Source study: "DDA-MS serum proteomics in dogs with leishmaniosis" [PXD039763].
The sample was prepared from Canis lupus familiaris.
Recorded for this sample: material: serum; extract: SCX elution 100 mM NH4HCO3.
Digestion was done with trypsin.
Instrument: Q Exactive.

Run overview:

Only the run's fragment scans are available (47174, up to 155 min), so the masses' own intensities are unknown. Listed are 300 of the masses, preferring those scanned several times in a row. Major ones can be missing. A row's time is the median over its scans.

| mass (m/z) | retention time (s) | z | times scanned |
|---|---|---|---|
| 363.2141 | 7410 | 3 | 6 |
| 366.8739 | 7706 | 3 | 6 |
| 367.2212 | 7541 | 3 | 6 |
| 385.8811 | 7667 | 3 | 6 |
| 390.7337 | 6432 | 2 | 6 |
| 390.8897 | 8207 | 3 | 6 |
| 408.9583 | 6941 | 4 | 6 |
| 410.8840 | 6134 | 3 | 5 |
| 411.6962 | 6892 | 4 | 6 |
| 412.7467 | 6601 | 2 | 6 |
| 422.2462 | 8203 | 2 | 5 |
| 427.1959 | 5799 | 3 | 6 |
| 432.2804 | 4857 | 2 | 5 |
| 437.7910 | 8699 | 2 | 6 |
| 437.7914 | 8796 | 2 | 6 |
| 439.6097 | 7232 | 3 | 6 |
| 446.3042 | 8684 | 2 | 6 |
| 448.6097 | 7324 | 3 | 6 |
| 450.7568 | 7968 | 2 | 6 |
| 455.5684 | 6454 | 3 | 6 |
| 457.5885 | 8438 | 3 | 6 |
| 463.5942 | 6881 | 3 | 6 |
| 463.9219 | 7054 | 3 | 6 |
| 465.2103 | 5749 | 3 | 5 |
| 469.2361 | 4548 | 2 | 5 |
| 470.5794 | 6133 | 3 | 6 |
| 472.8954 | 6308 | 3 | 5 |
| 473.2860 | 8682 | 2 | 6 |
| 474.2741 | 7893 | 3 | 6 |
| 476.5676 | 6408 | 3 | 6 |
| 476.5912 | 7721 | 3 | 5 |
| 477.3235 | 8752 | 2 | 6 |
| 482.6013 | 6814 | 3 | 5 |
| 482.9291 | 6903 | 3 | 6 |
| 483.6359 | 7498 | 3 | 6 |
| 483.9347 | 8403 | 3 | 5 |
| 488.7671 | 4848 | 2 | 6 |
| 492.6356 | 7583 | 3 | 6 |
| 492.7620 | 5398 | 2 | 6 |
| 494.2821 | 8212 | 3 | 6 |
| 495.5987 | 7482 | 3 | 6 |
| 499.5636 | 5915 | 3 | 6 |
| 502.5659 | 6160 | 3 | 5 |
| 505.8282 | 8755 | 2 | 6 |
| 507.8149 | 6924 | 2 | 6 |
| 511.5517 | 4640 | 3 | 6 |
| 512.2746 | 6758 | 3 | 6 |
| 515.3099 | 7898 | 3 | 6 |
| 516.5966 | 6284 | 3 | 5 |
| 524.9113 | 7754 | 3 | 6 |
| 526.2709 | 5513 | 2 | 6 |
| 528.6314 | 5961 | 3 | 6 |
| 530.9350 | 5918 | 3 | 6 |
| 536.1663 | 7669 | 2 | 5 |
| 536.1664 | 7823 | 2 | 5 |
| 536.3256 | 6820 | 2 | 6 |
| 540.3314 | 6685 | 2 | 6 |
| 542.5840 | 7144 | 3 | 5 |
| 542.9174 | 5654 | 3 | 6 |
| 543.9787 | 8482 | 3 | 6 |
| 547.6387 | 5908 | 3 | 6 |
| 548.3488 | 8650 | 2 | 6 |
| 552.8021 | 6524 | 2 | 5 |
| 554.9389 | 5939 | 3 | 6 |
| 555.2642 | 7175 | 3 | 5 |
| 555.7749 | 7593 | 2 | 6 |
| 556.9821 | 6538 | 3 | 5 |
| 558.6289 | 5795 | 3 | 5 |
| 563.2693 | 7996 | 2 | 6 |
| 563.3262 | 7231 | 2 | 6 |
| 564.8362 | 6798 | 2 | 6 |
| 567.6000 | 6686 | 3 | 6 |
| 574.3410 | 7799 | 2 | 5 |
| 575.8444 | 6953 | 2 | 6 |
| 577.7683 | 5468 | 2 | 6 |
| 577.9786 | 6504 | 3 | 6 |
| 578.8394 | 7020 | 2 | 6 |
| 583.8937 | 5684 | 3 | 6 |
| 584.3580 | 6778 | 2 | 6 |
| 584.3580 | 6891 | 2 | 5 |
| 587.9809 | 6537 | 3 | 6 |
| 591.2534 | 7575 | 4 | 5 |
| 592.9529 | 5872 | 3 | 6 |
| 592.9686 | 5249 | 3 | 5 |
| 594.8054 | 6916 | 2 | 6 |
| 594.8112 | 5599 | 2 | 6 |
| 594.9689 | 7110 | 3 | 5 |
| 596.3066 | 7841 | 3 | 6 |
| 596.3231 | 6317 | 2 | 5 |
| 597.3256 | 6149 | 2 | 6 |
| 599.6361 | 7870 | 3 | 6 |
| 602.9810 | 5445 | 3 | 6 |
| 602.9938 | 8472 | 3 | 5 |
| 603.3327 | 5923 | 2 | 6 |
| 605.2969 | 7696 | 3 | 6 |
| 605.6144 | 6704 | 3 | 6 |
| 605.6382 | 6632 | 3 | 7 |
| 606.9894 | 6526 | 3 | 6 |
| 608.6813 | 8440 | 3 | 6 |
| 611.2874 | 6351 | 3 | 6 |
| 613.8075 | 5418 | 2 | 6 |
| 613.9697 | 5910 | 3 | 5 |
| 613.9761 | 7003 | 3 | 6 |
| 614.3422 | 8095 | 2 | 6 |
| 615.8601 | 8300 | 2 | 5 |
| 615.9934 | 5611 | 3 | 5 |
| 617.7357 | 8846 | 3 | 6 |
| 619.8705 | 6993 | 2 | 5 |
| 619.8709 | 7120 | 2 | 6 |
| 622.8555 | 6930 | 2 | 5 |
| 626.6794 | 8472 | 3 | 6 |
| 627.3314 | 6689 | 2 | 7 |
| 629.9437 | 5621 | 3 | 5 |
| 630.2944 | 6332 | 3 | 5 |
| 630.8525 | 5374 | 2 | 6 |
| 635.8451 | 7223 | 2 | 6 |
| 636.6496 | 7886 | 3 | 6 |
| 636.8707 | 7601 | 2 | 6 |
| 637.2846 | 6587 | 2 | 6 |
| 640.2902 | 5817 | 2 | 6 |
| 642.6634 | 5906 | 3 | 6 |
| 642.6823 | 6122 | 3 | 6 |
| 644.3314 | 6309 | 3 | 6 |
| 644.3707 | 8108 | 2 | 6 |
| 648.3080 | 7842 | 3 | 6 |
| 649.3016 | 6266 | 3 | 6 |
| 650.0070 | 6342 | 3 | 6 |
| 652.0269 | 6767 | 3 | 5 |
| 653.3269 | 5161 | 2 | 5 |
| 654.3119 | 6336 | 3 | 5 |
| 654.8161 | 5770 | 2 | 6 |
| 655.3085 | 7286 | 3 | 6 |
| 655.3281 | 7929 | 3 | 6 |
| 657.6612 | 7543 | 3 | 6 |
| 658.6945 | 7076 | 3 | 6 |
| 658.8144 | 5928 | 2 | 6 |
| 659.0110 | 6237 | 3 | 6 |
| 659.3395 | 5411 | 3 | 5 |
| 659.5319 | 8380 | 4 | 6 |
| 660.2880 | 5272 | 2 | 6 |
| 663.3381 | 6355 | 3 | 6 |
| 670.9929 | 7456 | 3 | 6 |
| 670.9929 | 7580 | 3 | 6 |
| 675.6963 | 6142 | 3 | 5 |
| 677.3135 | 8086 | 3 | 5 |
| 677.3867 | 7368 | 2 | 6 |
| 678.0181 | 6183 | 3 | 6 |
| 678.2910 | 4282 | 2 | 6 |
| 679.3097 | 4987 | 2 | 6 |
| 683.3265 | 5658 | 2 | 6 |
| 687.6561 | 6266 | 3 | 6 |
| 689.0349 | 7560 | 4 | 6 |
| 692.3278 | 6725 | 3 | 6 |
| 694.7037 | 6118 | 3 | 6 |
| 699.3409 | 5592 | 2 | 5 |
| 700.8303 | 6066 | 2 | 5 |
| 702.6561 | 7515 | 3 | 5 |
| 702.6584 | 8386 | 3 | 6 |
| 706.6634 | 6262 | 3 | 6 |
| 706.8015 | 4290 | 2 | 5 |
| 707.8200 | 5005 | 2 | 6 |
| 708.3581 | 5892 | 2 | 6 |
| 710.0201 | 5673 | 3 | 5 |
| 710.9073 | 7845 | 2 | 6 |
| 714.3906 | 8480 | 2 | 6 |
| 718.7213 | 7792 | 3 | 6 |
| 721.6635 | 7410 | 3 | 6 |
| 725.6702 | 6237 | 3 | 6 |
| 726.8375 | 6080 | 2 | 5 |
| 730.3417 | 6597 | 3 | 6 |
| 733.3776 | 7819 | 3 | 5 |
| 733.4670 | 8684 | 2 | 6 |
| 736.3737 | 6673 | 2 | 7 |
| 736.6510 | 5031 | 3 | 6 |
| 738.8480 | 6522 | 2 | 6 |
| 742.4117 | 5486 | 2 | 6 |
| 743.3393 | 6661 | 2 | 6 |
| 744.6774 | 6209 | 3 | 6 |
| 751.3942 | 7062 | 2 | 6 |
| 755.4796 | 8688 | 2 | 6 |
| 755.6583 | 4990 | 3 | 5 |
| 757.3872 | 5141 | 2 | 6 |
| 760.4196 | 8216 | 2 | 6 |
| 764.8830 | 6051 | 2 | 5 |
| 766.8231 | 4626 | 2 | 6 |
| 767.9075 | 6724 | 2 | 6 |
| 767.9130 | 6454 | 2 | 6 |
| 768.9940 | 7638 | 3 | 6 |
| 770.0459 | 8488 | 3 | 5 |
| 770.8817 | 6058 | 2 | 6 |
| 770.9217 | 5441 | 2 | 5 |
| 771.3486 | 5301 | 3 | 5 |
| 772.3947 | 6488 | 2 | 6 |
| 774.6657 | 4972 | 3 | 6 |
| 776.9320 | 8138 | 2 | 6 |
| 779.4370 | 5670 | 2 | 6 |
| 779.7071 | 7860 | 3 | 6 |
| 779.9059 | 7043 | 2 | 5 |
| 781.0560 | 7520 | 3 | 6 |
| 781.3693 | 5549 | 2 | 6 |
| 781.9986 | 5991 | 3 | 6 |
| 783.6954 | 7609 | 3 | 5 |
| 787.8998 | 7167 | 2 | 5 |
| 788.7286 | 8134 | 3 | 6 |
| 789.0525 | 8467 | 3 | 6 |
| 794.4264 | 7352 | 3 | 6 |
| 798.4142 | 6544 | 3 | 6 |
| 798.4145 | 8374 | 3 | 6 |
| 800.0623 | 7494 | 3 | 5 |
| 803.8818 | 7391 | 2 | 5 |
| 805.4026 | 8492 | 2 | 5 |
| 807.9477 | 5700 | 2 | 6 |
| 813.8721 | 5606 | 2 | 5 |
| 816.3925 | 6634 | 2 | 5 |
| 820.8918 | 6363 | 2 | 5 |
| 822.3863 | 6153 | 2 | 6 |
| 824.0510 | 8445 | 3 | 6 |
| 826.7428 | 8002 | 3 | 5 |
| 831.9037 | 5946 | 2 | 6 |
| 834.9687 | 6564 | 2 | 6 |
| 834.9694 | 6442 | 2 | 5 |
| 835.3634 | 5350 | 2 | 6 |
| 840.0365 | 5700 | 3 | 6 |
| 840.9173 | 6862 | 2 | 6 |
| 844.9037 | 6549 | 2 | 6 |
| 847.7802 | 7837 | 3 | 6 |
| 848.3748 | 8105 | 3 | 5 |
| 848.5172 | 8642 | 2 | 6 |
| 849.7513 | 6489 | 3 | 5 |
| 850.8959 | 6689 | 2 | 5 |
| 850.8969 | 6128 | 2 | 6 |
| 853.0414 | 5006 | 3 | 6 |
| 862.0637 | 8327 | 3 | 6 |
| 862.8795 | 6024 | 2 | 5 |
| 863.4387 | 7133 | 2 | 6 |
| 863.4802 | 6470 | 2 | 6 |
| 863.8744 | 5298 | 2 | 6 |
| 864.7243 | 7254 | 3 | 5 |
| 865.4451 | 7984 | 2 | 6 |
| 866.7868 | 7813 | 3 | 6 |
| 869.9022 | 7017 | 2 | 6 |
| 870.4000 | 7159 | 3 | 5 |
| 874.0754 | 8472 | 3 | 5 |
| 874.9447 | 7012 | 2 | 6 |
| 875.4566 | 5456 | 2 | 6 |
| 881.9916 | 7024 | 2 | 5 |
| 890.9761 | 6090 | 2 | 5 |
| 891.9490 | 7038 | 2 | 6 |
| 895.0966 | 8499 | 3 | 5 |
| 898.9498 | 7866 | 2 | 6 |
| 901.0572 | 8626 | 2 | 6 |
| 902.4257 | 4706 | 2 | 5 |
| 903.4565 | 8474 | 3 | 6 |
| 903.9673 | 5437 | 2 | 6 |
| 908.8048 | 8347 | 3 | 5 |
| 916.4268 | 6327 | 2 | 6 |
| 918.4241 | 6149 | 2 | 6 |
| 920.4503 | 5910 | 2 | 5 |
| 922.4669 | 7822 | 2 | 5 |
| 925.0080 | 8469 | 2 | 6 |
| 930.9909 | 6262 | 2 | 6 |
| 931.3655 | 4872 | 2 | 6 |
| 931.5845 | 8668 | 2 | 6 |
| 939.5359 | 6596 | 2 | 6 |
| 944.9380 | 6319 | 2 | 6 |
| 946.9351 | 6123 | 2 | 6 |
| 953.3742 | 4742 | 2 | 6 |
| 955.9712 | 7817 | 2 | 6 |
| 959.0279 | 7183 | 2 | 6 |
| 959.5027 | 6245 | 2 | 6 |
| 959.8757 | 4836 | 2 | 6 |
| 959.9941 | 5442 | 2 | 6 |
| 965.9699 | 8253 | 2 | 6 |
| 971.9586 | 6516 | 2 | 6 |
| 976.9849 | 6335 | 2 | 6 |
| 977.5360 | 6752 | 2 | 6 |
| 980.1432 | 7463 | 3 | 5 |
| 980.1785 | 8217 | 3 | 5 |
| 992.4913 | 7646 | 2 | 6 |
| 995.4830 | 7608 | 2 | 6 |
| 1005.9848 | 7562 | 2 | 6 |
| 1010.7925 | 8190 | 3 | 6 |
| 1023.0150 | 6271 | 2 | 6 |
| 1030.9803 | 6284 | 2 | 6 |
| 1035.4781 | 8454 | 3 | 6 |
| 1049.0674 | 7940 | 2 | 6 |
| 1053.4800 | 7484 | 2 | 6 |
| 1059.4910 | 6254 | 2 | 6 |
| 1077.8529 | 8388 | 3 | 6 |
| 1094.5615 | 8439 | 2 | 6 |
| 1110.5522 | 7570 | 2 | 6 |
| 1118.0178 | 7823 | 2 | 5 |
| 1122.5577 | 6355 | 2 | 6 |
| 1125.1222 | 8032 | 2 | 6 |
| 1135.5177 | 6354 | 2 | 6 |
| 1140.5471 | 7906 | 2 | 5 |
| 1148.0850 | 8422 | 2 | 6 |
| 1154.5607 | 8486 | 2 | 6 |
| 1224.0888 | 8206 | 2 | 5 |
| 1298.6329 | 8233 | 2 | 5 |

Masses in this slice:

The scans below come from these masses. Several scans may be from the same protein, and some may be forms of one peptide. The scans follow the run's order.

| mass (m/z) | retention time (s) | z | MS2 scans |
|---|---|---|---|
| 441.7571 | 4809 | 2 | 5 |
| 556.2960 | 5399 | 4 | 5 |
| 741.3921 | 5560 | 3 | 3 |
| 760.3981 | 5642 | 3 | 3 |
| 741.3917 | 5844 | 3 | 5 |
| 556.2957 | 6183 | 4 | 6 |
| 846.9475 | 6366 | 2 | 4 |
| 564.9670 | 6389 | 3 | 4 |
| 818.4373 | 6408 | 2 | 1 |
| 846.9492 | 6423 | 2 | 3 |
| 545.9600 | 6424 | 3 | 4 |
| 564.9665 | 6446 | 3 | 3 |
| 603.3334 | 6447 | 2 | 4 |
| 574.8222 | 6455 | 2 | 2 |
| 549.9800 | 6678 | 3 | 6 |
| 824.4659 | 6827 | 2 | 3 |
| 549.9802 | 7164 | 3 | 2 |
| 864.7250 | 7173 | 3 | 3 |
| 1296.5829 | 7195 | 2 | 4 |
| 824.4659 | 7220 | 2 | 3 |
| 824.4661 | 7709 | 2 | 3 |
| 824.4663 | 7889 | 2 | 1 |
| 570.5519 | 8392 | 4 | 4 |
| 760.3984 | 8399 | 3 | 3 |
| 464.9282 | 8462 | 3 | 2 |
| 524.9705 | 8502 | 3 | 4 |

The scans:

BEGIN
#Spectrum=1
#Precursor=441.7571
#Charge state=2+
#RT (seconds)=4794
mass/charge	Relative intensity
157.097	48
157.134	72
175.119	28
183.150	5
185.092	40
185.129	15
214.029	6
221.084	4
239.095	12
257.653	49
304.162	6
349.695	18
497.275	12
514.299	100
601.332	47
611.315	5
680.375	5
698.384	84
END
Candidates:
* ALPSPIER: 99%
Identified fragments:
157.097: internal-PS-CO
157.134: a_2+
175.119: y_1+
185.092: internal-PS
185.129: b_2+
257.653: y_4++
304.162: y_2+
349.695: y_6++
497.275: y_4-NH3+
514.299: y_4+
601.332: y_5+
680.375: y_6-H2O+
698.384: y_6+

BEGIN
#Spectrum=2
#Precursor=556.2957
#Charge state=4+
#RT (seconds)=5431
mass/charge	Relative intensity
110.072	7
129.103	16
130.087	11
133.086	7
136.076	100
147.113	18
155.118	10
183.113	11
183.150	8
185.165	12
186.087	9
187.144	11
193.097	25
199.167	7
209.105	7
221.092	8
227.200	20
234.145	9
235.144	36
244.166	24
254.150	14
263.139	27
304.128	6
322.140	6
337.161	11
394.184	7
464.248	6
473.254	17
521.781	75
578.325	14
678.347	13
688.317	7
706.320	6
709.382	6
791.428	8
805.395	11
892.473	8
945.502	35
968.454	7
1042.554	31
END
Candidates:
* GQAHQPSVYVLPPSREELSK: 99%
Identified fragments:
110.072: imm. H
129.103: y_1-H2O+
130.087: y_1-NH3+
136.076: imm. Y
147.113: y_1+
186.087: b_2+
209.105: internal-AH
234.145: y_2+
235.144: internal-VY-CO
263.139: internal-VY
337.161: internal-QAH
394.184: b_4+
464.248: y_8-H2O++
473.254: y_8++
521.781: y_9++
578.325: y_10++
688.317: b_7-H2O+
709.382: y_12++
805.395: b_8+
945.502: y_8+
968.454: b_9+
1042.554: y_9+

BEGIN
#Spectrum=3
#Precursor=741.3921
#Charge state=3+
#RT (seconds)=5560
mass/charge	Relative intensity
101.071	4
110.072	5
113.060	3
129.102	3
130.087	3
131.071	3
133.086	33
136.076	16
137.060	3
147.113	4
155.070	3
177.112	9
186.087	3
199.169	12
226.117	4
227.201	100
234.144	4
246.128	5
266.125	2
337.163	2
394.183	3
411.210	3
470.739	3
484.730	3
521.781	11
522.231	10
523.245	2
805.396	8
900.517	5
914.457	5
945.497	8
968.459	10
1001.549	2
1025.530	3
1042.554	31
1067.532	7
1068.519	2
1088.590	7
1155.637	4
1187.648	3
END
Same neutral mass as scan 2, at another charge, but 2 min later. Recurring here: that scan's b_4+, b_8+, b_9+, y_1+, y_2+, y_8+, y_9+ and y_9++.
Candidates:
* GQAHQPSVYVLPPSREELSK: 90%
Identified fragments:
101.071: imm. Q
110.072: imm. H
129.102: y_1-H2O+
130.087: y_1-NH3+
136.076: imm. Y
147.113: y_1+
186.087: b_2+
234.144: y_2+
337.163: internal-QAH
394.183: b_4+
484.730: b_9++
521.781: y_9++
805.396: b_8+
945.497: y_8+
968.459: b_9+
1025.530: y_9-NH3+
1042.554: y_9+
1067.532: b_10+
1155.637: y_10+

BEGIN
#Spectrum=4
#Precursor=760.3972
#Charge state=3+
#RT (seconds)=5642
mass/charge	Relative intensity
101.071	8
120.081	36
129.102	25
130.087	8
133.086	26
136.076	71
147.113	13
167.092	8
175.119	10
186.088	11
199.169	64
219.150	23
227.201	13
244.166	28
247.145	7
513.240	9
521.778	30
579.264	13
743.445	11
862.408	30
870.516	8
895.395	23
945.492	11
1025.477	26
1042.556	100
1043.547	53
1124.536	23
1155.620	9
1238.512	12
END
Candidates:
* GQAH(cam)QPSVYVLPPSREELSK: 35%
Identified fragments:
101.071: imm. Q
129.102: y_1-H2O+
130.087: y_1-NH3+
136.076: imm. Y
147.113: y_1+
186.088: b_2+
513.240: b_9++
521.778: y_9++
579.264: b_5+
862.408: b_8+
945.492: y_8+
1025.477: b_9+
1042.556: y_9+
1124.536: b_10+
1155.620: y_10+

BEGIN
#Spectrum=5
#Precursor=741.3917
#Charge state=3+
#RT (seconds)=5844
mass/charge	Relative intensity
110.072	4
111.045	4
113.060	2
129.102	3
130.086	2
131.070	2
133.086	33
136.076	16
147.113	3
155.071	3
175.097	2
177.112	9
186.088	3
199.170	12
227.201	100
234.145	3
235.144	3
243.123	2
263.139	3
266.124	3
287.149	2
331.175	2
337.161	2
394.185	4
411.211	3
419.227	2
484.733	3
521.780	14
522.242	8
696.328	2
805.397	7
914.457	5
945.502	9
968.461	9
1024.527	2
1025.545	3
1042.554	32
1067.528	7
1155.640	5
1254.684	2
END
Same neutral mass as scan 2, at another charge, but 7 min later. Shared peaks include that scan's b_4+, b_8+, b_9+, y_1+, y_2+, y_8+, y_9+ and y_9++.
Candidates:
* GQAHQPSVYVLPPSREELSK: 99%
Identified fragments:
110.072: imm. H
129.102: y_1-H2O+
130.086: y_1-NH3+
136.076: imm. Y
147.113: y_1+
186.088: b_2+
234.145: y_2+
235.144: internal-VY-CO
263.139: internal-VY
266.124: internal-HQ
337.161: internal-QAH
394.185: b_4+
484.733: b_9++
521.780: y_9++
522.242: b_5+
696.328: internal-PPSREE
805.397: b_8+
945.502: y_8+
968.461: b_9+
1042.554: y_9+
1067.528: b_10+
1155.640: y_10+

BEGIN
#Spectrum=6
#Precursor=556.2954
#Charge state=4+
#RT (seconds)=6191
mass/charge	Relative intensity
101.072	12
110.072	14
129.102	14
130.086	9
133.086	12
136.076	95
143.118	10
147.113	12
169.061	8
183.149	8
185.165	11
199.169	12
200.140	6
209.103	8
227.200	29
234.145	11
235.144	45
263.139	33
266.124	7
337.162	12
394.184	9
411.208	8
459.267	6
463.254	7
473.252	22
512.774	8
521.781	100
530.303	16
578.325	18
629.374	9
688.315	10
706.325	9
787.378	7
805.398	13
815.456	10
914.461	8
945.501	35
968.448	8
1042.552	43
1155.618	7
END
Same neutral mass as scan 5, at another charge, but 6 min later. The peaks in common include that scan's b_4+, b_8+, b_9+, y_1+, y_2+, y_8+, y_9+ and y_9++.
Candidates:
* GQAHQPSVYVLPPSREELSK: 90%
Identified fragments:
101.072: imm. Q
110.072: imm. H
129.102: y_1-H2O+
130.086: y_1-NH3+
136.076: imm. Y
147.113: y_1+
169.061: b_2-NH3+
209.103: internal-AH
234.145: y_2+
235.144: internal-VY-CO
263.139: internal-VY
266.124: internal-HQ
337.162: internal-QAH
394.184: b_4+
473.252: y_8++
512.774: y_9-H2O++
521.781: y_9++
578.325: y_10++
688.315: b_7-H2O+
706.325: b_7+
787.378: b_8-H2O+
805.398: b_8+
945.501: y_8+
968.448: b_9+
1042.552: y_9+

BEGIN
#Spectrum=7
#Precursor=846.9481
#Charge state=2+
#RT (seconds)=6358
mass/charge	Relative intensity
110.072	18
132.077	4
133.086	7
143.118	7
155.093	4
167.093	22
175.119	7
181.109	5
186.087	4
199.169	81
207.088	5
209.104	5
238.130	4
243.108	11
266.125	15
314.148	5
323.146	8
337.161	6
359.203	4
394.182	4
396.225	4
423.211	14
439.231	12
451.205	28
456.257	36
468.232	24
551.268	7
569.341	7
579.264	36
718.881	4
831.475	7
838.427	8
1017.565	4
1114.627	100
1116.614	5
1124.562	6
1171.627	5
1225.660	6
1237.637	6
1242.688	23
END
Candidates:
* (cam)-GQAHQPSVYVLPPSR: 45%
* GQAH(cam)QPSVYVLPPSR: 25%
The doubt is over which residue is modified.
Identified fragments for the first candidate:
110.072: imm. H
175.119: y_1+
181.109: internal-AH-CO
209.104: internal-AH
238.130: internal-HQ-CO
243.108: b_2+
266.125: internal-HQ
314.148: b_3+
337.161: internal-QAH
359.203: y_3+
423.211: a_4+
439.231: y_4-NH3+
451.205: b_4+
456.257: y_4+
551.268: a_5+
569.341: y_5+
579.264: b_5+
831.475: y_7+
838.427: p-NH3++
1017.565: y_9+
1114.627: y_10+
1124.562: b_10+
1225.660: y_11-NH3+
1237.637: b_11+
1242.688: y_11+

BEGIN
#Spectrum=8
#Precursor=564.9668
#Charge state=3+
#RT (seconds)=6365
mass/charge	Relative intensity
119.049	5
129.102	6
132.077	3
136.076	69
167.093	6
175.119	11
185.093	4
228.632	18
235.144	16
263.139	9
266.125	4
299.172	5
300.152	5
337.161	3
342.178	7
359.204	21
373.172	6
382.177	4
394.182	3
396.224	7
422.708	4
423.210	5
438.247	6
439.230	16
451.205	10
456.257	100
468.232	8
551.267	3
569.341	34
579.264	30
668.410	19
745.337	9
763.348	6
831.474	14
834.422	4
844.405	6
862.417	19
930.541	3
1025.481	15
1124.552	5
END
Candidates:
* (cam)-GQAHQPSVYVLPPSR: 40%
* GQAH(cam)QPSVYVLPPSR: 35%
The doubt is over which residue is modified.
Identified fragments for the first candidate:
136.076: imm. Y
175.119: y_1+
185.093: internal-PS
228.632: y_4++
235.144: internal-VY-CO
263.139: internal-VY
266.125: internal-HQ
337.161: internal-QAH
342.178: y_3-NH3+
359.204: y_3+
373.172: b_7-H2O++
382.177: b_7++
422.708: b_8-H2O++
423.210: a_4+
438.247: y_4-H2O+
439.230: y_4-NH3+
451.205: b_4+
456.257: y_4+
551.267: a_5+
569.341: y_5+
579.264: b_5+
668.410: y_6+
745.337: b_7-H2O+
763.348: b_7+
831.474: y_7+
834.422: a_8+
844.405: b_8-H2O+
862.417: b_8+
930.541: y_8+
1025.481: b_9+
1124.552: b_10+

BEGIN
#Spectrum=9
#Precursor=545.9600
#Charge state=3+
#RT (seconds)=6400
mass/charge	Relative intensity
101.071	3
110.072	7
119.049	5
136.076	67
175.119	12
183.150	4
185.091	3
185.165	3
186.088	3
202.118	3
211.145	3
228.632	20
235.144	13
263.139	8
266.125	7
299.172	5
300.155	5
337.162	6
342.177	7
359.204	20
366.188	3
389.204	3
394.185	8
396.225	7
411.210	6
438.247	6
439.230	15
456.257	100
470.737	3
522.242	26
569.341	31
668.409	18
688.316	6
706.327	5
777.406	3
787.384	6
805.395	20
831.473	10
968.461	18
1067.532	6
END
Against scan 6, the neutral mass is about 586.29 Da lighter. Shared peaks include scan 6's b_4+, b_7+, b_8+ and b_9+. Moved by the same mass, divided by the ion's charge: scan 6's y_8+ to 359.204 (y_3+ here), y_9+ to 456.257 (y_4+ here), y_9++ to 228.632 (y_4++ here).
Candidates:
* GQAHQPSVYVLPPSR: 99%
Identified fragments:
101.071: imm. Q
110.072: imm. H
136.076: imm. Y
175.119: y_1+
183.150: internal-LP-CO
185.091: internal-PS
186.088: b_2+
211.145: internal-LP
228.632: y_4++
235.144: internal-VY-CO
263.139: internal-VY
266.125: internal-HQ
337.162: internal-QAH
342.177: y_3-NH3+
359.204: y_3+
366.188: a_4+
394.185: b_4+
438.247: y_4-H2O+
439.230: y_4-NH3+
456.257: y_4+
522.242: b_5+
569.341: y_5+
668.409: y_6+
688.316: b_7-H2O+
706.327: b_7+
777.406: a_8+
787.384: b_8-H2O+
805.395: b_8+
831.473: y_7+
968.461: b_9+
1067.532: b_10+

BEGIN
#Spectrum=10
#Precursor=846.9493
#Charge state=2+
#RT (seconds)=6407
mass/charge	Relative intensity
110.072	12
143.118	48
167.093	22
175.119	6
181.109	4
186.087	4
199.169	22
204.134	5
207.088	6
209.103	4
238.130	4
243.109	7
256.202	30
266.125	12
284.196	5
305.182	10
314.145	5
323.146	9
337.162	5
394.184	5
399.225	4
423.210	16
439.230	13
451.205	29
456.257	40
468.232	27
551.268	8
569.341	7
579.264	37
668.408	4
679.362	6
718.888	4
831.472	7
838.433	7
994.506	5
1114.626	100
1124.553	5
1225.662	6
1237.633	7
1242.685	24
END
Candidates:
* (cam)-GQAHQPSVYVLPPSR: 45%
* GQAH(cam)QPSVYVLPPSR: 25%
The doubt is over which residue is modified.
Identified fragments for the first candidate:
110.072: imm. H
175.119: y_1+
181.109: internal-AH-CO
209.103: internal-AH
238.130: internal-HQ-CO
243.109: b_2+
266.125: internal-HQ
314.145: b_3+
337.162: internal-QAH
423.210: a_4+
439.230: y_4-NH3+
451.205: b_4+
456.257: y_4+
551.268: a_5+
569.341: y_5+
579.264: b_5+
668.408: y_6+
831.472: y_7+
838.433: p-NH3++
1114.626: y_10+
1124.553: b_10+
1225.662: y_11-NH3+
1237.633: b_11+
1242.685: y_11+

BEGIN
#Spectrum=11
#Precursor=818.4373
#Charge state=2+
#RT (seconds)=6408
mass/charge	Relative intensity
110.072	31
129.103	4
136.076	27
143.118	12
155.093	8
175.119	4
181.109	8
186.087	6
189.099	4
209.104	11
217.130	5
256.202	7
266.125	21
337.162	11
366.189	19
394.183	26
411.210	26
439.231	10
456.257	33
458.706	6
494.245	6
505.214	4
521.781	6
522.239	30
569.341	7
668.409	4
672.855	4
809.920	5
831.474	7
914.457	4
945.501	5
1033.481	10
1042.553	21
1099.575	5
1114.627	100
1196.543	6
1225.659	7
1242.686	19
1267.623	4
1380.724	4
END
The same neutral mass as scan 9, in a different charge state and at about the same time. Recurring here: scan 9's b_2+, b_4+, b_5+, y_1+, y_4+, y_5+, y_6+ and y_7+.
Candidates:
* GQAHQPSVYVLPPSR: 99%
Identified fragments:
110.072: imm. H
136.076: imm. Y
175.119: y_1+
181.109: internal-AH-CO
186.087: b_2+
209.104: internal-AH
266.125: internal-HQ
337.162: internal-QAH
366.189: a_4+
394.183: b_4+
439.231: y_4-NH3+
456.257: y_4+
494.245: a_5+
505.214: b_5-NH3+
522.239: b_5+
569.341: y_5+
668.409: y_6+
809.920: p-NH3++
831.474: y_7+
1114.627: y_10+
1225.659: y_11-NH3+
1242.686: y_11+

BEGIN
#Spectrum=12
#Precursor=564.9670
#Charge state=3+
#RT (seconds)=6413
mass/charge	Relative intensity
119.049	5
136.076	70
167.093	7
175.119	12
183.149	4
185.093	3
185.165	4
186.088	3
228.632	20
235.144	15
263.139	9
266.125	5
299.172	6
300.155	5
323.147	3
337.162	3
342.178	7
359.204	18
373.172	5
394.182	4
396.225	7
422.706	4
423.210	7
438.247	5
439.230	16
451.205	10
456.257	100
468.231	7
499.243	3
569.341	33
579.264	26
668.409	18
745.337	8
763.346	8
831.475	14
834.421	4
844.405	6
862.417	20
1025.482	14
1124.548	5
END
Relative to scan 11, this peptide measures about 57.02 Da heavier. Shared peaks include scan 11's b_2+, y_1+, y_4+, y_5+, y_6+ and y_7+. Shifted by that mass: scan 11's b_4+ to 451.205, b_5+ to 579.264.
Candidates:
* GQAH(cam)QPSVYVLPPSR: 65%
* (cam)-GQAHQPSVYVLPPSR: 10%
The doubt is over which residue is modified.
Identified fragments for the first candidate:
136.076: imm. Y
175.119: y_1+
185.093: internal-PS
186.088: b_2+
228.632: y_4++
235.144: internal-VY-CO
263.139: internal-VY
266.125: internal-AH(cam)
323.147: internal-H(cam)Q
342.178: y_3-NH3+
359.204: y_3+
373.172: b_7-H2O++
394.182: internal-QAH(cam)
422.706: b_8-H2O++
423.210: a_4+
438.247: y_4-H2O+
439.230: y_4-NH3+
451.205: b_4+
456.257: y_4+
569.341: y_5+
579.264: b_5+
668.409: y_6+
745.337: b_7-H2O+
763.346: b_7+
831.475: y_7+
834.421: a_8+
844.405: b_8-H2O+
862.417: b_8+
1025.482: b_9+
1124.548: b_10+

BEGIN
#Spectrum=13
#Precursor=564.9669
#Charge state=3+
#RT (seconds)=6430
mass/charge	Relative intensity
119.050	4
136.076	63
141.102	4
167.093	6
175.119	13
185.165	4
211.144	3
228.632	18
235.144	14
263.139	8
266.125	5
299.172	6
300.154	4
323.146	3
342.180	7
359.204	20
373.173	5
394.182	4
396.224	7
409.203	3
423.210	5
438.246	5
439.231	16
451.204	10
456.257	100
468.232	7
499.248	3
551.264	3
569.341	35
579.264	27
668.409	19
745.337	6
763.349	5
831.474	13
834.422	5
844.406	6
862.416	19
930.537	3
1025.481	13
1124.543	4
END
Candidates:
* (cam)-GQAHQPSVYVLPPSR: 40%
* GQAH(cam)QPSVYVLPPSR: 30%
The doubt is over which residue is modified.
Identified fragments for the first candidate:
136.076: imm. Y
175.119: y_1+
211.144: internal-LP
228.632: y_4++
235.144: internal-VY-CO
263.139: internal-VY
266.125: internal-HQ
342.180: y_3-NH3+
359.204: y_3+
373.173: b_7-H2O++
423.210: a_4+
438.246: y_4-H2O+
439.231: y_4-NH3+
451.204: b_4+
456.257: y_4+
569.341: y_5+
579.264: b_5+
668.409: y_6+
745.337: b_7-H2O+
763.349: b_7+
831.474: y_7+
834.422: a_8+
844.406: b_8-H2O+
862.416: b_8+
930.537: y_8+
1025.481: b_9+
1124.543: b_10+

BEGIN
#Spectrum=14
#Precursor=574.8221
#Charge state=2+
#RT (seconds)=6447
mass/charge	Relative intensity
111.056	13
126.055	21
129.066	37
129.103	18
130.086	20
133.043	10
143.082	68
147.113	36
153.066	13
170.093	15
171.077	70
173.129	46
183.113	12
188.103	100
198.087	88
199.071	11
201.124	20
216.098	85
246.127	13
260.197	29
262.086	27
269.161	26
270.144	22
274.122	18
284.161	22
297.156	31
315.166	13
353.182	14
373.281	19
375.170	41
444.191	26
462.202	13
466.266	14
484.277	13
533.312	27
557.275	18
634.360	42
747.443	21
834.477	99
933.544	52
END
Candidates:
* NTVSLTC(cam)LIK: 99%
Identified fragments:
129.103: y_1-H2O+
130.086: y_1-NH3+
133.043: imm. C(cam)
147.113: y_1+
173.129: internal-TV-CO
183.113: internal-TV-H2O
188.103: a_2+
198.087: b_2-H2O+
199.071: b_2-NH3+
201.124: internal-TV
216.098: b_2+
246.127: internal-C(cam)L-CO
260.197: y_2+
262.086: internal-TC(cam)
274.122: internal-C(cam)L
297.156: b_3-H2O+
315.166: b_3+
373.281: y_3+
375.170: internal-LTC(cam)
462.202: internal-SLTC(cam)
533.312: y_4+
634.360: y_5+
747.443: y_6+
834.477: y_7+
933.544: y_8+

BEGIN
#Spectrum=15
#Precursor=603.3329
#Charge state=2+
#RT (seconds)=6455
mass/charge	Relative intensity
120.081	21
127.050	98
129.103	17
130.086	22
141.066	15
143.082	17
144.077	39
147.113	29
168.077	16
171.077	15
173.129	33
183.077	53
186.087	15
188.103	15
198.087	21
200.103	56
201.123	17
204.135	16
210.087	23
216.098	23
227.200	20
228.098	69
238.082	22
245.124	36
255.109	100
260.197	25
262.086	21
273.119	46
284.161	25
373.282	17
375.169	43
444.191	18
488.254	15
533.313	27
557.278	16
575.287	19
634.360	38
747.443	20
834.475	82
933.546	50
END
Against scan 14, the neutral mass is about 57.02 Da heavier. Recurring here: that scan's y_1+, y_2+, y_3+, y_4+, y_5+, y_6+, y_7+ and y_8+. Shifted by that mass: scan 14's b_2+ to 273.119.
Candidates:
* (cam)-NTVSLTC(cam)LIK: 70%
Identified fragments:
129.103: y_1-H2O+
130.086: y_1-NH3+
144.077: a_1+
147.113: y_1+
173.129: internal-TV-CO
201.123: internal-TV
245.124: a_2+
255.109: b_2-H2O+
260.197: y_2+
262.086: internal-TC(cam)
273.119: b_2+
373.282: y_3+
375.169: internal-LTC(cam)
488.254: internal-LTC(cam)L
533.313: y_4+
634.360: y_5+
747.443: y_6+
834.475: y_7+
933.546: y_8+

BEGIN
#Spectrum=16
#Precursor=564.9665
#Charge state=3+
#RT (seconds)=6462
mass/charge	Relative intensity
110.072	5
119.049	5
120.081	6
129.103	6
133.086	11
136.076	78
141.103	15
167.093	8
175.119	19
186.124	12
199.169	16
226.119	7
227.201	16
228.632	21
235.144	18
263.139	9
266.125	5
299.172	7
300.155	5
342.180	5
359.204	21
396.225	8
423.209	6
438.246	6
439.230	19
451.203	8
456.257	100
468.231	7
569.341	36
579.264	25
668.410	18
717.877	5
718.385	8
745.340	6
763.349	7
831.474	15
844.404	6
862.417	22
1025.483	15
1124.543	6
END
Candidates:
* GQAH(cam)QPSVYVLPPSR: 50%
* (cam)-GQAHQPSVYVLPPSR: 25%
The doubt is over which residue is modified.
Identified fragments for the first candidate:
110.072: imm. H
136.076: imm. Y
175.119: y_1+
226.119: internal-QP
228.632: y_4++
235.144: internal-VY-CO
263.139: internal-VY
266.125: internal-AH(cam)
342.180: y_3-NH3+
359.204: y_3+
423.209: a_4+
438.246: y_4-H2O+
439.230: y_4-NH3+
451.203: b_4+
456.257: y_4+
569.341: y_5+
579.264: b_5+
668.410: y_6+
745.340: b_7-H2O+
763.349: b_7+
831.474: y_7+
844.404: b_8-H2O+
862.417: b_8+
1025.483: b_9+
1124.543: b_10+

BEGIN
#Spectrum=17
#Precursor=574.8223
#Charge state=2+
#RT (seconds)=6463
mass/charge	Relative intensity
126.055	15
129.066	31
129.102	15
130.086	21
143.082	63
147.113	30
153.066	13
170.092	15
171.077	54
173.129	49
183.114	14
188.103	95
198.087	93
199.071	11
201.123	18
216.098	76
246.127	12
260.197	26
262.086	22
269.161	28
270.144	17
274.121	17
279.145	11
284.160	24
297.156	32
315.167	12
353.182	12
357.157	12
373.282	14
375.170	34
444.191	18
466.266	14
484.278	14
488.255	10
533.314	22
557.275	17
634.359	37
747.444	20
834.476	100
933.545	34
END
The same precursor as scan 14 and at about the same time. Recurring here: scan 14's y_1+, y_2+, y_3+, y_4+, y_5+, y_6+, y_7+ and y_8+.
Candidates:
* NTVSLTC(cam)LIK: 99%
Identified fragments:
129.102: y_1-H2O+
130.086: y_1-NH3+
147.113: y_1+
173.129: internal-TV-CO
183.114: internal-TV-H2O
188.103: a_2+
198.087: b_2-H2O+
199.071: b_2-NH3+
201.123: internal-TV
216.098: b_2+
246.127: internal-C(cam)L-CO
260.197: y_2+
262.086: internal-TC(cam)
274.121: internal-C(cam)L
297.156: b_3-H2O+
315.167: b_3+
357.157: internal-LTC(cam)-H2O
373.282: y_3+
375.170: internal-LTC(cam)
488.255: internal-LTC(cam)L
533.314: y_4+
634.359: y_5+
747.444: y_6+
834.476: y_7+
933.545: y_8+

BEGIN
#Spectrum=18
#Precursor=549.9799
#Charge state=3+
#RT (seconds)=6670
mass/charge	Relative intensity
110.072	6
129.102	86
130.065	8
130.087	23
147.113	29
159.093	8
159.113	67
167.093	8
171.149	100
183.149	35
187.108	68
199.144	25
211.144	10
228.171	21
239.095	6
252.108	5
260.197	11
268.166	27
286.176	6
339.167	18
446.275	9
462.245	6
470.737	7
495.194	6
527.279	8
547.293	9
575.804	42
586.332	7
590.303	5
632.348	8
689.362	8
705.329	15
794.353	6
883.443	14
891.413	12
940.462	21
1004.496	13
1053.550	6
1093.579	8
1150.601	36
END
Candidates:
* VVSVLPIGH(cam)QDWLK: 90%
Identified fragments:
110.072: imm. H
129.102: y_1-H2O+
130.087: y_1-NH3+
147.113: y_1+
159.093: imm. W
159.113: internal-VS-CO
171.149: a_2+
183.149: internal-LP-CO
187.108: internal-VS
199.144: b_2+
211.144: internal-LP
252.108: internal-GH(cam)
260.197: y_2+
268.166: b_3-H2O+
286.176: b_3+
446.275: y_3+
462.245: internal-PIGH(cam)
470.737: y_7++
495.194: internal-GH(cam)QD
527.279: y_8++
575.804: y_9++
590.303: internal-PIGH(cam)Q
632.348: y_10++
689.362: y_5+
705.329: internal-PIGH(cam)QD
883.443: y_6+
940.462: y_7+
1053.550: y_8+
1150.601: y_9+

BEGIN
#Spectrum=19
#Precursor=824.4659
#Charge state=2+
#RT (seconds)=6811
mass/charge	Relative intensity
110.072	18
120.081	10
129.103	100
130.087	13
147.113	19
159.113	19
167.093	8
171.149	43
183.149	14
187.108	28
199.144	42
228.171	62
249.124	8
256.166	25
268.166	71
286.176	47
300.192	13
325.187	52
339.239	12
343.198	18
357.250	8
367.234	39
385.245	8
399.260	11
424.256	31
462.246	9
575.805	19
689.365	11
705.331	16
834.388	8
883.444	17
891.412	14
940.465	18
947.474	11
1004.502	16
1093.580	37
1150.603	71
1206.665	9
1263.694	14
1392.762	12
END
Candidates: unknown

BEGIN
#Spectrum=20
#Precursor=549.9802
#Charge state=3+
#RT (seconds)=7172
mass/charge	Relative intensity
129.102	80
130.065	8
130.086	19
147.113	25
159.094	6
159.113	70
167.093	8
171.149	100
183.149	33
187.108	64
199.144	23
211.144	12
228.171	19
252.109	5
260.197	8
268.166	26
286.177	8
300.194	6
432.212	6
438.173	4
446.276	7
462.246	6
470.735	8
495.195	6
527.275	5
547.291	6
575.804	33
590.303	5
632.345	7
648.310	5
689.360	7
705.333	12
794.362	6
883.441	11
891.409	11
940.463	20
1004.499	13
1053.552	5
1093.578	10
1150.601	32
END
Same precursor as scan 18, but 8 min later. The peaks in common include that scan's y_6+, y_7+, y_7++, y_8+, y_8++, y_9+, y_9++ and y_10++.
Candidates:
* VVSVLPIGH(cam)QDWLK: 90%
Identified fragments:
129.102: y_1-H2O+
130.086: y_1-NH3+
147.113: y_1+
159.094: imm. W
159.113: internal-VS-CO
171.149: a_2+
183.149: internal-LP-CO
187.108: internal-VS
199.144: b_2+
211.144: internal-LP
252.109: internal-GH(cam)
260.197: y_2+
268.166: b_3-H2O+
286.177: b_3+
300.194: internal-SVL
438.173: internal-H(cam)QD
446.276: y_3+
462.246: internal-PIGH(cam)
470.735: y_7++
495.195: internal-GH(cam)QD
527.275: y_8++
575.804: y_9++
590.303: internal-PIGH(cam)Q
632.345: y_10++
689.360: y_5+
705.333: internal-PIGH(cam)QD
883.441: y_6+
940.463: y_7+
1053.552: y_8+
1150.601: y_9+

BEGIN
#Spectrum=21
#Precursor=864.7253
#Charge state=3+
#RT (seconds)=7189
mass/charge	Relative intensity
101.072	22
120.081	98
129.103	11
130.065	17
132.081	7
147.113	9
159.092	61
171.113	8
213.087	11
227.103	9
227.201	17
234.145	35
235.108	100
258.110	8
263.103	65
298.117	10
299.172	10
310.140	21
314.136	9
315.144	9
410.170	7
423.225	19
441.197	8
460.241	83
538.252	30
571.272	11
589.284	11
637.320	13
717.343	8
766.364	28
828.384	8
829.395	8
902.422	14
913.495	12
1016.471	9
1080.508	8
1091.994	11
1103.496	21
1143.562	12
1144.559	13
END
Candidates:
* DFFPPDIDVEWQSNGQQEPESK: 90%
Identified fragments:
101.072: imm. Q
120.081: imm. F
129.103: y_1-H2O+
147.113: y_1+
159.092: imm. W
213.087: internal-PD
227.103: internal-EP
234.145: y_2+
235.108: a_2+
258.110: internal-QE
263.103: b_2+
310.140: internal-PPD
314.136: internal-PES
315.144: internal-WQ
410.170: b_3+
423.225: internal-PPDI
441.197: internal-PDID
460.241: y_4+
538.252: internal-PPDID
571.272: y_5-H2O+
589.284: y_5+
637.320: internal-PPDIDV
717.343: y_6+
902.422: y_8+
1016.471: y_9+
1091.994: y_19++
1103.496: y_10+

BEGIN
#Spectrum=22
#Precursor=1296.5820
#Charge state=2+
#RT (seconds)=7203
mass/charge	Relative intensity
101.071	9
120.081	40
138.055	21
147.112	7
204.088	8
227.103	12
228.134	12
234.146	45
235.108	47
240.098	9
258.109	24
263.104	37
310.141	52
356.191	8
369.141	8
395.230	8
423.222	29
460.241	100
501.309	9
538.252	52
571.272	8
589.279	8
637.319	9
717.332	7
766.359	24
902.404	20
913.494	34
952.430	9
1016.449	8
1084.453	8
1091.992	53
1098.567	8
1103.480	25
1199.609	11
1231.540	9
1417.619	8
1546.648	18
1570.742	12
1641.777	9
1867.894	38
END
Same neutral mass as scan 21, at another charge and at about the same time. The peaks in common include scan 21's y_2+, y_4+, y_5+, y_6+, y_8+, y_9+, y_10+ and y_19++.
Candidates:
* DFFPPDIDVEWQSNGQQEPESK: 99%
Identified fragments:
120.081: imm. F
147.112: y_1+
234.146: y_2+
235.108: a_2+
263.104: b_2+
423.222: internal-PPDI
460.241: y_4+
571.272: y_5-H2O+
589.279: y_5+
717.332: y_6+
902.404: y_8+
1016.449: y_9+
1091.992: y_19++
1103.480: y_10+
1231.540: y_11+
1417.619: y_12+
1546.648: y_13+

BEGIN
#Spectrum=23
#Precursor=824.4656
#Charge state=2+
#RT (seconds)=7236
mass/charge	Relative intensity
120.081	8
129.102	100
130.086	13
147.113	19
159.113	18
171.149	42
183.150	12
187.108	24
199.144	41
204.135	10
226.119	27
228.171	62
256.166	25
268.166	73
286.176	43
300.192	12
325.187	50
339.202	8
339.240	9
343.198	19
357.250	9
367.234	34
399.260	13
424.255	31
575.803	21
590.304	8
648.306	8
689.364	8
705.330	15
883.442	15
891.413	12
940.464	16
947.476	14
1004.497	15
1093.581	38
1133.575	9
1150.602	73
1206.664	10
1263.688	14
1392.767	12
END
Same neutral mass as scan 18, at another charge, but 9 min later. Recurring here: scan 18's b_2+, b_3+, y_1+, y_5+, y_6+, y_7+, y_9+ and y_9++.
Candidates:
* VVSVLPIGH(cam)QDWLK: 85%
Identified fragments:
129.102: y_1-H2O+
130.086: y_1-NH3+
147.113: y_1+
159.113: internal-VS-CO
171.149: a_2+
187.108: internal-VS
199.144: b_2+
268.166: b_3-H2O+
286.176: b_3+
300.192: internal-SVL
367.234: b_4-H2O+
399.260: internal-VSVL
575.803: y_9++
590.304: internal-PIGH(cam)Q
689.364: y_5+
705.330: internal-PIGH(cam)QD
883.442: y_6+
940.464: y_7+
1133.575: y_9-NH3+
1150.602: y_9+
1263.688: y_10+

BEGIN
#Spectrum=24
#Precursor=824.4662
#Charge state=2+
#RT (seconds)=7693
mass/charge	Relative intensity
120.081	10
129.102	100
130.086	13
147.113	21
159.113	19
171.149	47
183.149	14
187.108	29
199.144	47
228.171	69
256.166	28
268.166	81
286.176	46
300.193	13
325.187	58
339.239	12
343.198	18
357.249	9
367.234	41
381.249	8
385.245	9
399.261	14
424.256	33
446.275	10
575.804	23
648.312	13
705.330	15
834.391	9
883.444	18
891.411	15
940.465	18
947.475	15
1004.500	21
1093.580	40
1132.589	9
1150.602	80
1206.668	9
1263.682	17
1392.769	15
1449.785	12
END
Candidates: no confident match

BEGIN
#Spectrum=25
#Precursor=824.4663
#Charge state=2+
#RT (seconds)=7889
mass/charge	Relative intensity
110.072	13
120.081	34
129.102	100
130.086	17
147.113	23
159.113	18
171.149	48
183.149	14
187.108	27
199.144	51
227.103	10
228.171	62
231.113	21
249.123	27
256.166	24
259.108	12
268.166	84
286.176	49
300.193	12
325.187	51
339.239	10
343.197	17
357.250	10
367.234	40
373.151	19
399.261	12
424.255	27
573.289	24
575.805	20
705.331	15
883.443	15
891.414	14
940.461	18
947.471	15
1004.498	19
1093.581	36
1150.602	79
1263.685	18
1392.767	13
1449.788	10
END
Same neutral mass as scan 18, in a different charge state, but 20 min later. Recurring here: that scan's b_2+, b_3+, y_1+, y_6+, y_7+, y_9+ and y_9++.
Candidates:
* VVSVLPIGH(cam)QDWLK: 55%
* VVSVLPIGHQD(cam)WLK: 15%
The doubt is over which residue is modified.
Identified fragments for the first candidate:
110.072: imm. H
129.102: y_1-H2O+
130.086: y_1-NH3+
147.113: y_1+
159.113: internal-VS-CO
171.149: a_2+
187.108: internal-VS
199.144: b_2+
268.166: b_3-H2O+
286.176: b_3+
300.193: internal-SVL
367.234: b_4-H2O+
399.261: internal-VSVL
575.805: y_9++
705.331: internal-PIGH(cam)QD
883.443: y_6+
940.461: y_7+
1150.602: y_9+
1263.685: y_10+
1449.788: y_12+

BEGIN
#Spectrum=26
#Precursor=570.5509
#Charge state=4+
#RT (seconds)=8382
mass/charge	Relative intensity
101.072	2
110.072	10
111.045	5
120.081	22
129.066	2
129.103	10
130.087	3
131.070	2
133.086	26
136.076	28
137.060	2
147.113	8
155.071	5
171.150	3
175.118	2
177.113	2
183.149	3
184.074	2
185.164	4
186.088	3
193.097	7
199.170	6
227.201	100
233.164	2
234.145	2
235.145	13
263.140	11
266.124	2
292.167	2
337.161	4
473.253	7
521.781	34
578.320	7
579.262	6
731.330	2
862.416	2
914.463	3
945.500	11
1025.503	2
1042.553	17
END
Candidates:
* GQAH(cam)QPSVYVLPPSREELSK: 35%
* (cam)-GQAHQPSVYVLPPSREELSK: 5%
The doubt is over which residue is modified.
Identified fragments for the first candidate:
101.072: imm. Q
110.072: imm. H
129.103: y_1-H2O+
130.087: y_1-NH3+
136.076: imm. Y
147.113: y_1+
186.088: b_2+
234.145: y_2+
473.253: y_8++
521.781: y_9++
578.320: y_10++
579.262: b_5+
862.416: b_8+
945.500: y_8+
1042.553: y_9+

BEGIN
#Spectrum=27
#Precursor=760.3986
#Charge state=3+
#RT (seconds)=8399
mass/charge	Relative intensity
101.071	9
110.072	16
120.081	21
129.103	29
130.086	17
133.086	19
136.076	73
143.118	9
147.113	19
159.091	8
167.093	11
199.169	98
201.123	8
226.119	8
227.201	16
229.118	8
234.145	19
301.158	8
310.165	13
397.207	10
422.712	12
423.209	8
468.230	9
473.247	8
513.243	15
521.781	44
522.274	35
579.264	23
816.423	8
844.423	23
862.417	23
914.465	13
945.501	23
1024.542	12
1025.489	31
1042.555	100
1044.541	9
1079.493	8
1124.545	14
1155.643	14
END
Candidates:
* GQAH(cam)QPSVYVLPPSREELSK: 30%
* (cam)-GQAHQPSVYVLPPSREELSK: 5%
The doubt is over which residue is modified.
Identified fragments for the first candidate:
101.071: imm. Q
110.072: imm. H
129.103: y_1-H2O+
130.086: y_1-NH3+
136.076: imm. Y
147.113: y_1+
201.123: internal-LS
226.119: internal-QP
234.145: y_2+
513.243: b_9++
521.781: y_9++
579.264: b_5+
862.417: b_8+
945.501: y_8+
1024.542: y_9-H2O+
1025.489: b_9+
1042.555: y_9+
1124.545: b_10+
1155.643: y_10+

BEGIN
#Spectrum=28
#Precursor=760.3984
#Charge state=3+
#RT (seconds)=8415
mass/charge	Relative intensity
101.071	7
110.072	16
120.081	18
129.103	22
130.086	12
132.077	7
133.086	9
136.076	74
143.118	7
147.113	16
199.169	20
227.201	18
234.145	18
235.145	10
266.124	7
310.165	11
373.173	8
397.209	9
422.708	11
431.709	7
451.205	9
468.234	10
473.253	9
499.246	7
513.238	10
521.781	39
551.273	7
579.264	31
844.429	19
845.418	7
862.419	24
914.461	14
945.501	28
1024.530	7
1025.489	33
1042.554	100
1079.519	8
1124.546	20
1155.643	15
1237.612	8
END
Candidates:
* GQAH(cam)QPSVYVLPPSREELSK: 30%
* (cam)-GQAHQPSVYVLPPSREELSK: 5%
The doubt is over which residue is modified.
Identified fragments for the first candidate:
101.071: imm. Q
110.072: imm. H
129.103: y_1-H2O+
130.086: y_1-NH3+
136.076: imm. Y
147.113: y_1+
234.145: y_2+
266.124: internal-AH(cam)
373.173: b_7-H2O++
422.708: b_8-H2O++
431.709: b_8++
451.205: b_4+
473.253: y_8++
521.781: y_9++
551.273: a_5+
579.264: b_5+
862.419: b_8+
945.501: y_8+
1025.489: b_9+
1042.554: y_9+
1124.546: b_10+
1155.643: y_10+

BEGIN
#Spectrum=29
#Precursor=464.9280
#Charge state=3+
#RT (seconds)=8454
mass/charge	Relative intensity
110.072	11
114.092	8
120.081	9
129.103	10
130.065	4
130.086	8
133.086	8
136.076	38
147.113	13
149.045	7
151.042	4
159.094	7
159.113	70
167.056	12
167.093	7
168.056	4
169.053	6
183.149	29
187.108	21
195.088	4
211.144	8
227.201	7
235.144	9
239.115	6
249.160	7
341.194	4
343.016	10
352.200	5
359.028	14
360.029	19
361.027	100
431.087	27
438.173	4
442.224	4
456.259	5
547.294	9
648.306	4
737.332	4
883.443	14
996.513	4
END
Candidates:
* SVLPIGHQDWLK: 85%
Identified fragments:
110.072: imm. H
129.103: y_1-H2O+
130.086: y_1-NH3+
147.113: y_1+
159.094: imm. W
159.113: a_2+
187.108: b_2+
438.173: internal-GHQD
442.224: y_7++
547.294: y_9++
883.443: y_7+

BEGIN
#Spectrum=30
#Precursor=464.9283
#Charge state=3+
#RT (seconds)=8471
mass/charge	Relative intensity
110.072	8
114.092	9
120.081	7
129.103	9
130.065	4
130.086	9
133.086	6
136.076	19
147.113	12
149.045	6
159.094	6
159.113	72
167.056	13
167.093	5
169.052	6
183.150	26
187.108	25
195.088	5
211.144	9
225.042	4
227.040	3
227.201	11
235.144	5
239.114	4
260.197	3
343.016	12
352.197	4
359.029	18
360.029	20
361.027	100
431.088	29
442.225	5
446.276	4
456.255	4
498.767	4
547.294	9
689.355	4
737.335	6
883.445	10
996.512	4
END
The same precursor as scan 29 and at about the same time. The peaks in common include scan 29's b_2+, y_1+, y_7+, y_7++ and y_9++.
Candidates:
* SVLPIGHQDWLK: 99%
Identified fragments:
110.072: imm. H
129.103: y_1-H2O+
130.086: y_1-NH3+
147.113: y_1+
159.094: imm. W
159.113: a_2+
187.108: b_2+
260.197: y_2+
442.225: y_7++
446.276: y_3+
498.767: y_8++
547.294: y_9++
883.445: y_7+

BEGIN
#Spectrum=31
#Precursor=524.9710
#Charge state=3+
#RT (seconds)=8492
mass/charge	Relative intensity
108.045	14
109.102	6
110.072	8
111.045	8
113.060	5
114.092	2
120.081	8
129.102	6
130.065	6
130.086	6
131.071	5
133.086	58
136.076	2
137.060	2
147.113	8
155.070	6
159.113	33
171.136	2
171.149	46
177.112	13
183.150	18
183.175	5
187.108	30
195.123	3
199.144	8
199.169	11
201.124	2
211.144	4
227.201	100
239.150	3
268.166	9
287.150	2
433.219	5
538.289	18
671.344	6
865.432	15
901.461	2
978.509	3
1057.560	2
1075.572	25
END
Candidates:
* VVSVLPIGHQD(-h2o)WLK: 35%
Identified fragments:
110.072: imm. H
129.102: y_1-H2O+
130.086: y_1-NH3+
147.113: y_1+
171.149: a_2+
199.144: b_2+
268.166: b_3-H2O+
433.219: y_7++
538.289: y_9++
865.432: y_7+
978.509: y_8+
1057.560: y_9-H2O+
1075.572: y_9+

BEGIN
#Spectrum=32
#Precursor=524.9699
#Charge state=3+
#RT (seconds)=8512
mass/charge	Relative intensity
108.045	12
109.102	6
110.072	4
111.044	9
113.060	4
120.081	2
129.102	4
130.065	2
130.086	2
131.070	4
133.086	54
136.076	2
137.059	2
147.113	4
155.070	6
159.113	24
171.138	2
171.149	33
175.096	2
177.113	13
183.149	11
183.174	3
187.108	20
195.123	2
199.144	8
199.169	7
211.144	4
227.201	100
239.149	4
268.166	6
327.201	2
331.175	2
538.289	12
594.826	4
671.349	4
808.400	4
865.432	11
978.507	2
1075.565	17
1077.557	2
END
Compared with scan 23, the neutral mass is about 75.03 Da lighter. Shared peaks include that scan's b_2+ and y_1+. Shifted by that mass, divided by the ion's charge: that scan's y_6+ to 808.400, y_7+ to 865.432, y_9+ to 1075.565, y_9++ to 538.289.
Candidates:
* VVSVLPIGHQD(-h2o)WLK: 85%
Identified fragments:
110.072: imm. H
129.102: y_1-H2O+
130.086: y_1-NH3+
147.113: y_1+
171.149: a_2+
199.144: b_2+
268.166: b_3-H2O+
538.289: y_9++
594.826: y_10++
671.349: y_5+
808.400: y_6+
865.432: y_7+
978.507: y_8+
1075.565: y_9+

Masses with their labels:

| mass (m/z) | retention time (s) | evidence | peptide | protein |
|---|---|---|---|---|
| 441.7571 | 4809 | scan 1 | ALPSPIER | Ig-like domain-containing protein (A0A8C0Q6U1) |
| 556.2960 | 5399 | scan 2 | GQAHQPSVYVLPPSREELSK | Ig-like domain-containing protein (A0A8C0Q6U1) |
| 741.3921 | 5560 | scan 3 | GQAHQPSVYVLPPSREELSK | Ig-like domain-containing protein (A0A8C0Q6U1) |
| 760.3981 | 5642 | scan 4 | GQAH(cam)QPSVYVLPPSREELSK (only a guess) | Ig-like domain-containing protein (A0A8C0Q6U1), if the peptide is right |
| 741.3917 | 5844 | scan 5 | GQAHQPSVYVLPPSREELSK | Ig-like domain-containing protein (A0A8C0Q6U1) |
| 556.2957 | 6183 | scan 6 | GQAHQPSVYVLPPSREELSK | Ig-like domain-containing protein (A0A8C0Q6U1) |
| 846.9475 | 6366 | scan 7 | (cam)-GQAHQPSVYVLPPSR (only a guess) | Ig-like domain-containing protein (A0A8C0Q6U1), if the peptide is right |
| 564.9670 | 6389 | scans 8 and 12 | GQAH(cam)QPSVYVLPPSR (uncertain) | Ig-like domain-containing protein (A0A8C0Q6U1), if the peptide is right |
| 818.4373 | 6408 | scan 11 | GQAHQPSVYVLPPSR | Ig-like domain-containing protein (A0A8C0Q6U1) |
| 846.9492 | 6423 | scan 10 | (cam)-GQAHQPSVYVLPPSR (only a guess) | Ig-like domain-containing protein (A0A8C0Q6U1), if the peptide is right |
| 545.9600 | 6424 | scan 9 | GQAHQPSVYVLPPSR | Ig-like domain-containing protein (A0A8C0Q6U1) |
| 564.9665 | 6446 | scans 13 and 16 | GQAH(cam)QPSVYVLPPSR (only a guess) | Ig-like domain-containing protein (A0A8C0Q6U1), if the peptide is right |
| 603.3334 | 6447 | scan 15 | (cam)-NTVSLTC(cam)LIK (uncertain) | Ig-like domain-containing protein (A0A8C0Q6U1), if the peptide is right |
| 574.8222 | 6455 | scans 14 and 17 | NTVSLTC(cam)LIK | Ig-like domain-containing protein (A0A8C0Q6U1) |
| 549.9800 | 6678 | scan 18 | VVSVLPIGH(cam)QDWLK | Ig-like domain-containing protein (A0A8C0Q6U1) |
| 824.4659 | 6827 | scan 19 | no label | - |
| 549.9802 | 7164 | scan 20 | VVSVLPIGH(cam)QDWLK | Ig-like domain-containing protein (A0A8C0Q6U1) |
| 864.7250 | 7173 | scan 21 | DFFPPDIDVEWQSNGQQEPESK | Ig-like domain-containing protein (A0A8C0Q6U1) |
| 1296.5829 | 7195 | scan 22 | DFFPPDIDVEWQSNGQQEPESK | Ig-like domain-containing protein (A0A8C0Q6U1) |
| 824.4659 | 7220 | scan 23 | VVSVLPIGH(cam)QDWLK | Ig-like domain-containing protein (A0A8C0Q6U1) |
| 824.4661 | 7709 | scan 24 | no label | - |
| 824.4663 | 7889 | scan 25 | VVSVLPIGH(cam)QDWLK (uncertain) | Ig-like domain-containing protein (A0A8C0Q6U1), if the peptide is right |
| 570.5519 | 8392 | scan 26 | GQAH(cam)QPSVYVLPPSREELSK (only a guess) | Ig-like domain-containing protein (A0A8C0Q6U1), if the peptide is right |
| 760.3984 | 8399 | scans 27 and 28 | GQAH(cam)QPSVYVLPPSREELSK (only a guess) | Ig-like domain-containing protein (A0A8C0Q6U1), if the peptide is right |
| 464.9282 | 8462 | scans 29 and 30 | SVLPIGHQDWLK | Ig-like domain-containing protein (A0A8C0Q6U1) |
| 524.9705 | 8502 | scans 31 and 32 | VVSVLPIGHQD(-h2o)WLK | Ig-like domain-containing protein (A0A8C0Q6U1) |

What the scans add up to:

- Scans 1, 2, 3, 5, 6, 9, 11, 14, 17, 18, 20, 21, 22, 23, 29, 30 and 32: 7 peptides of Ig-like domain-containing protein (A0A8C0Q6U1). These scans cover residues 326-339, 351-358 and 365-416 of its 473 residues. Scans 4, 7, 8, 10, 12, 13, 15, 16, 25, 26, 27, 28 and 31 may belong here too.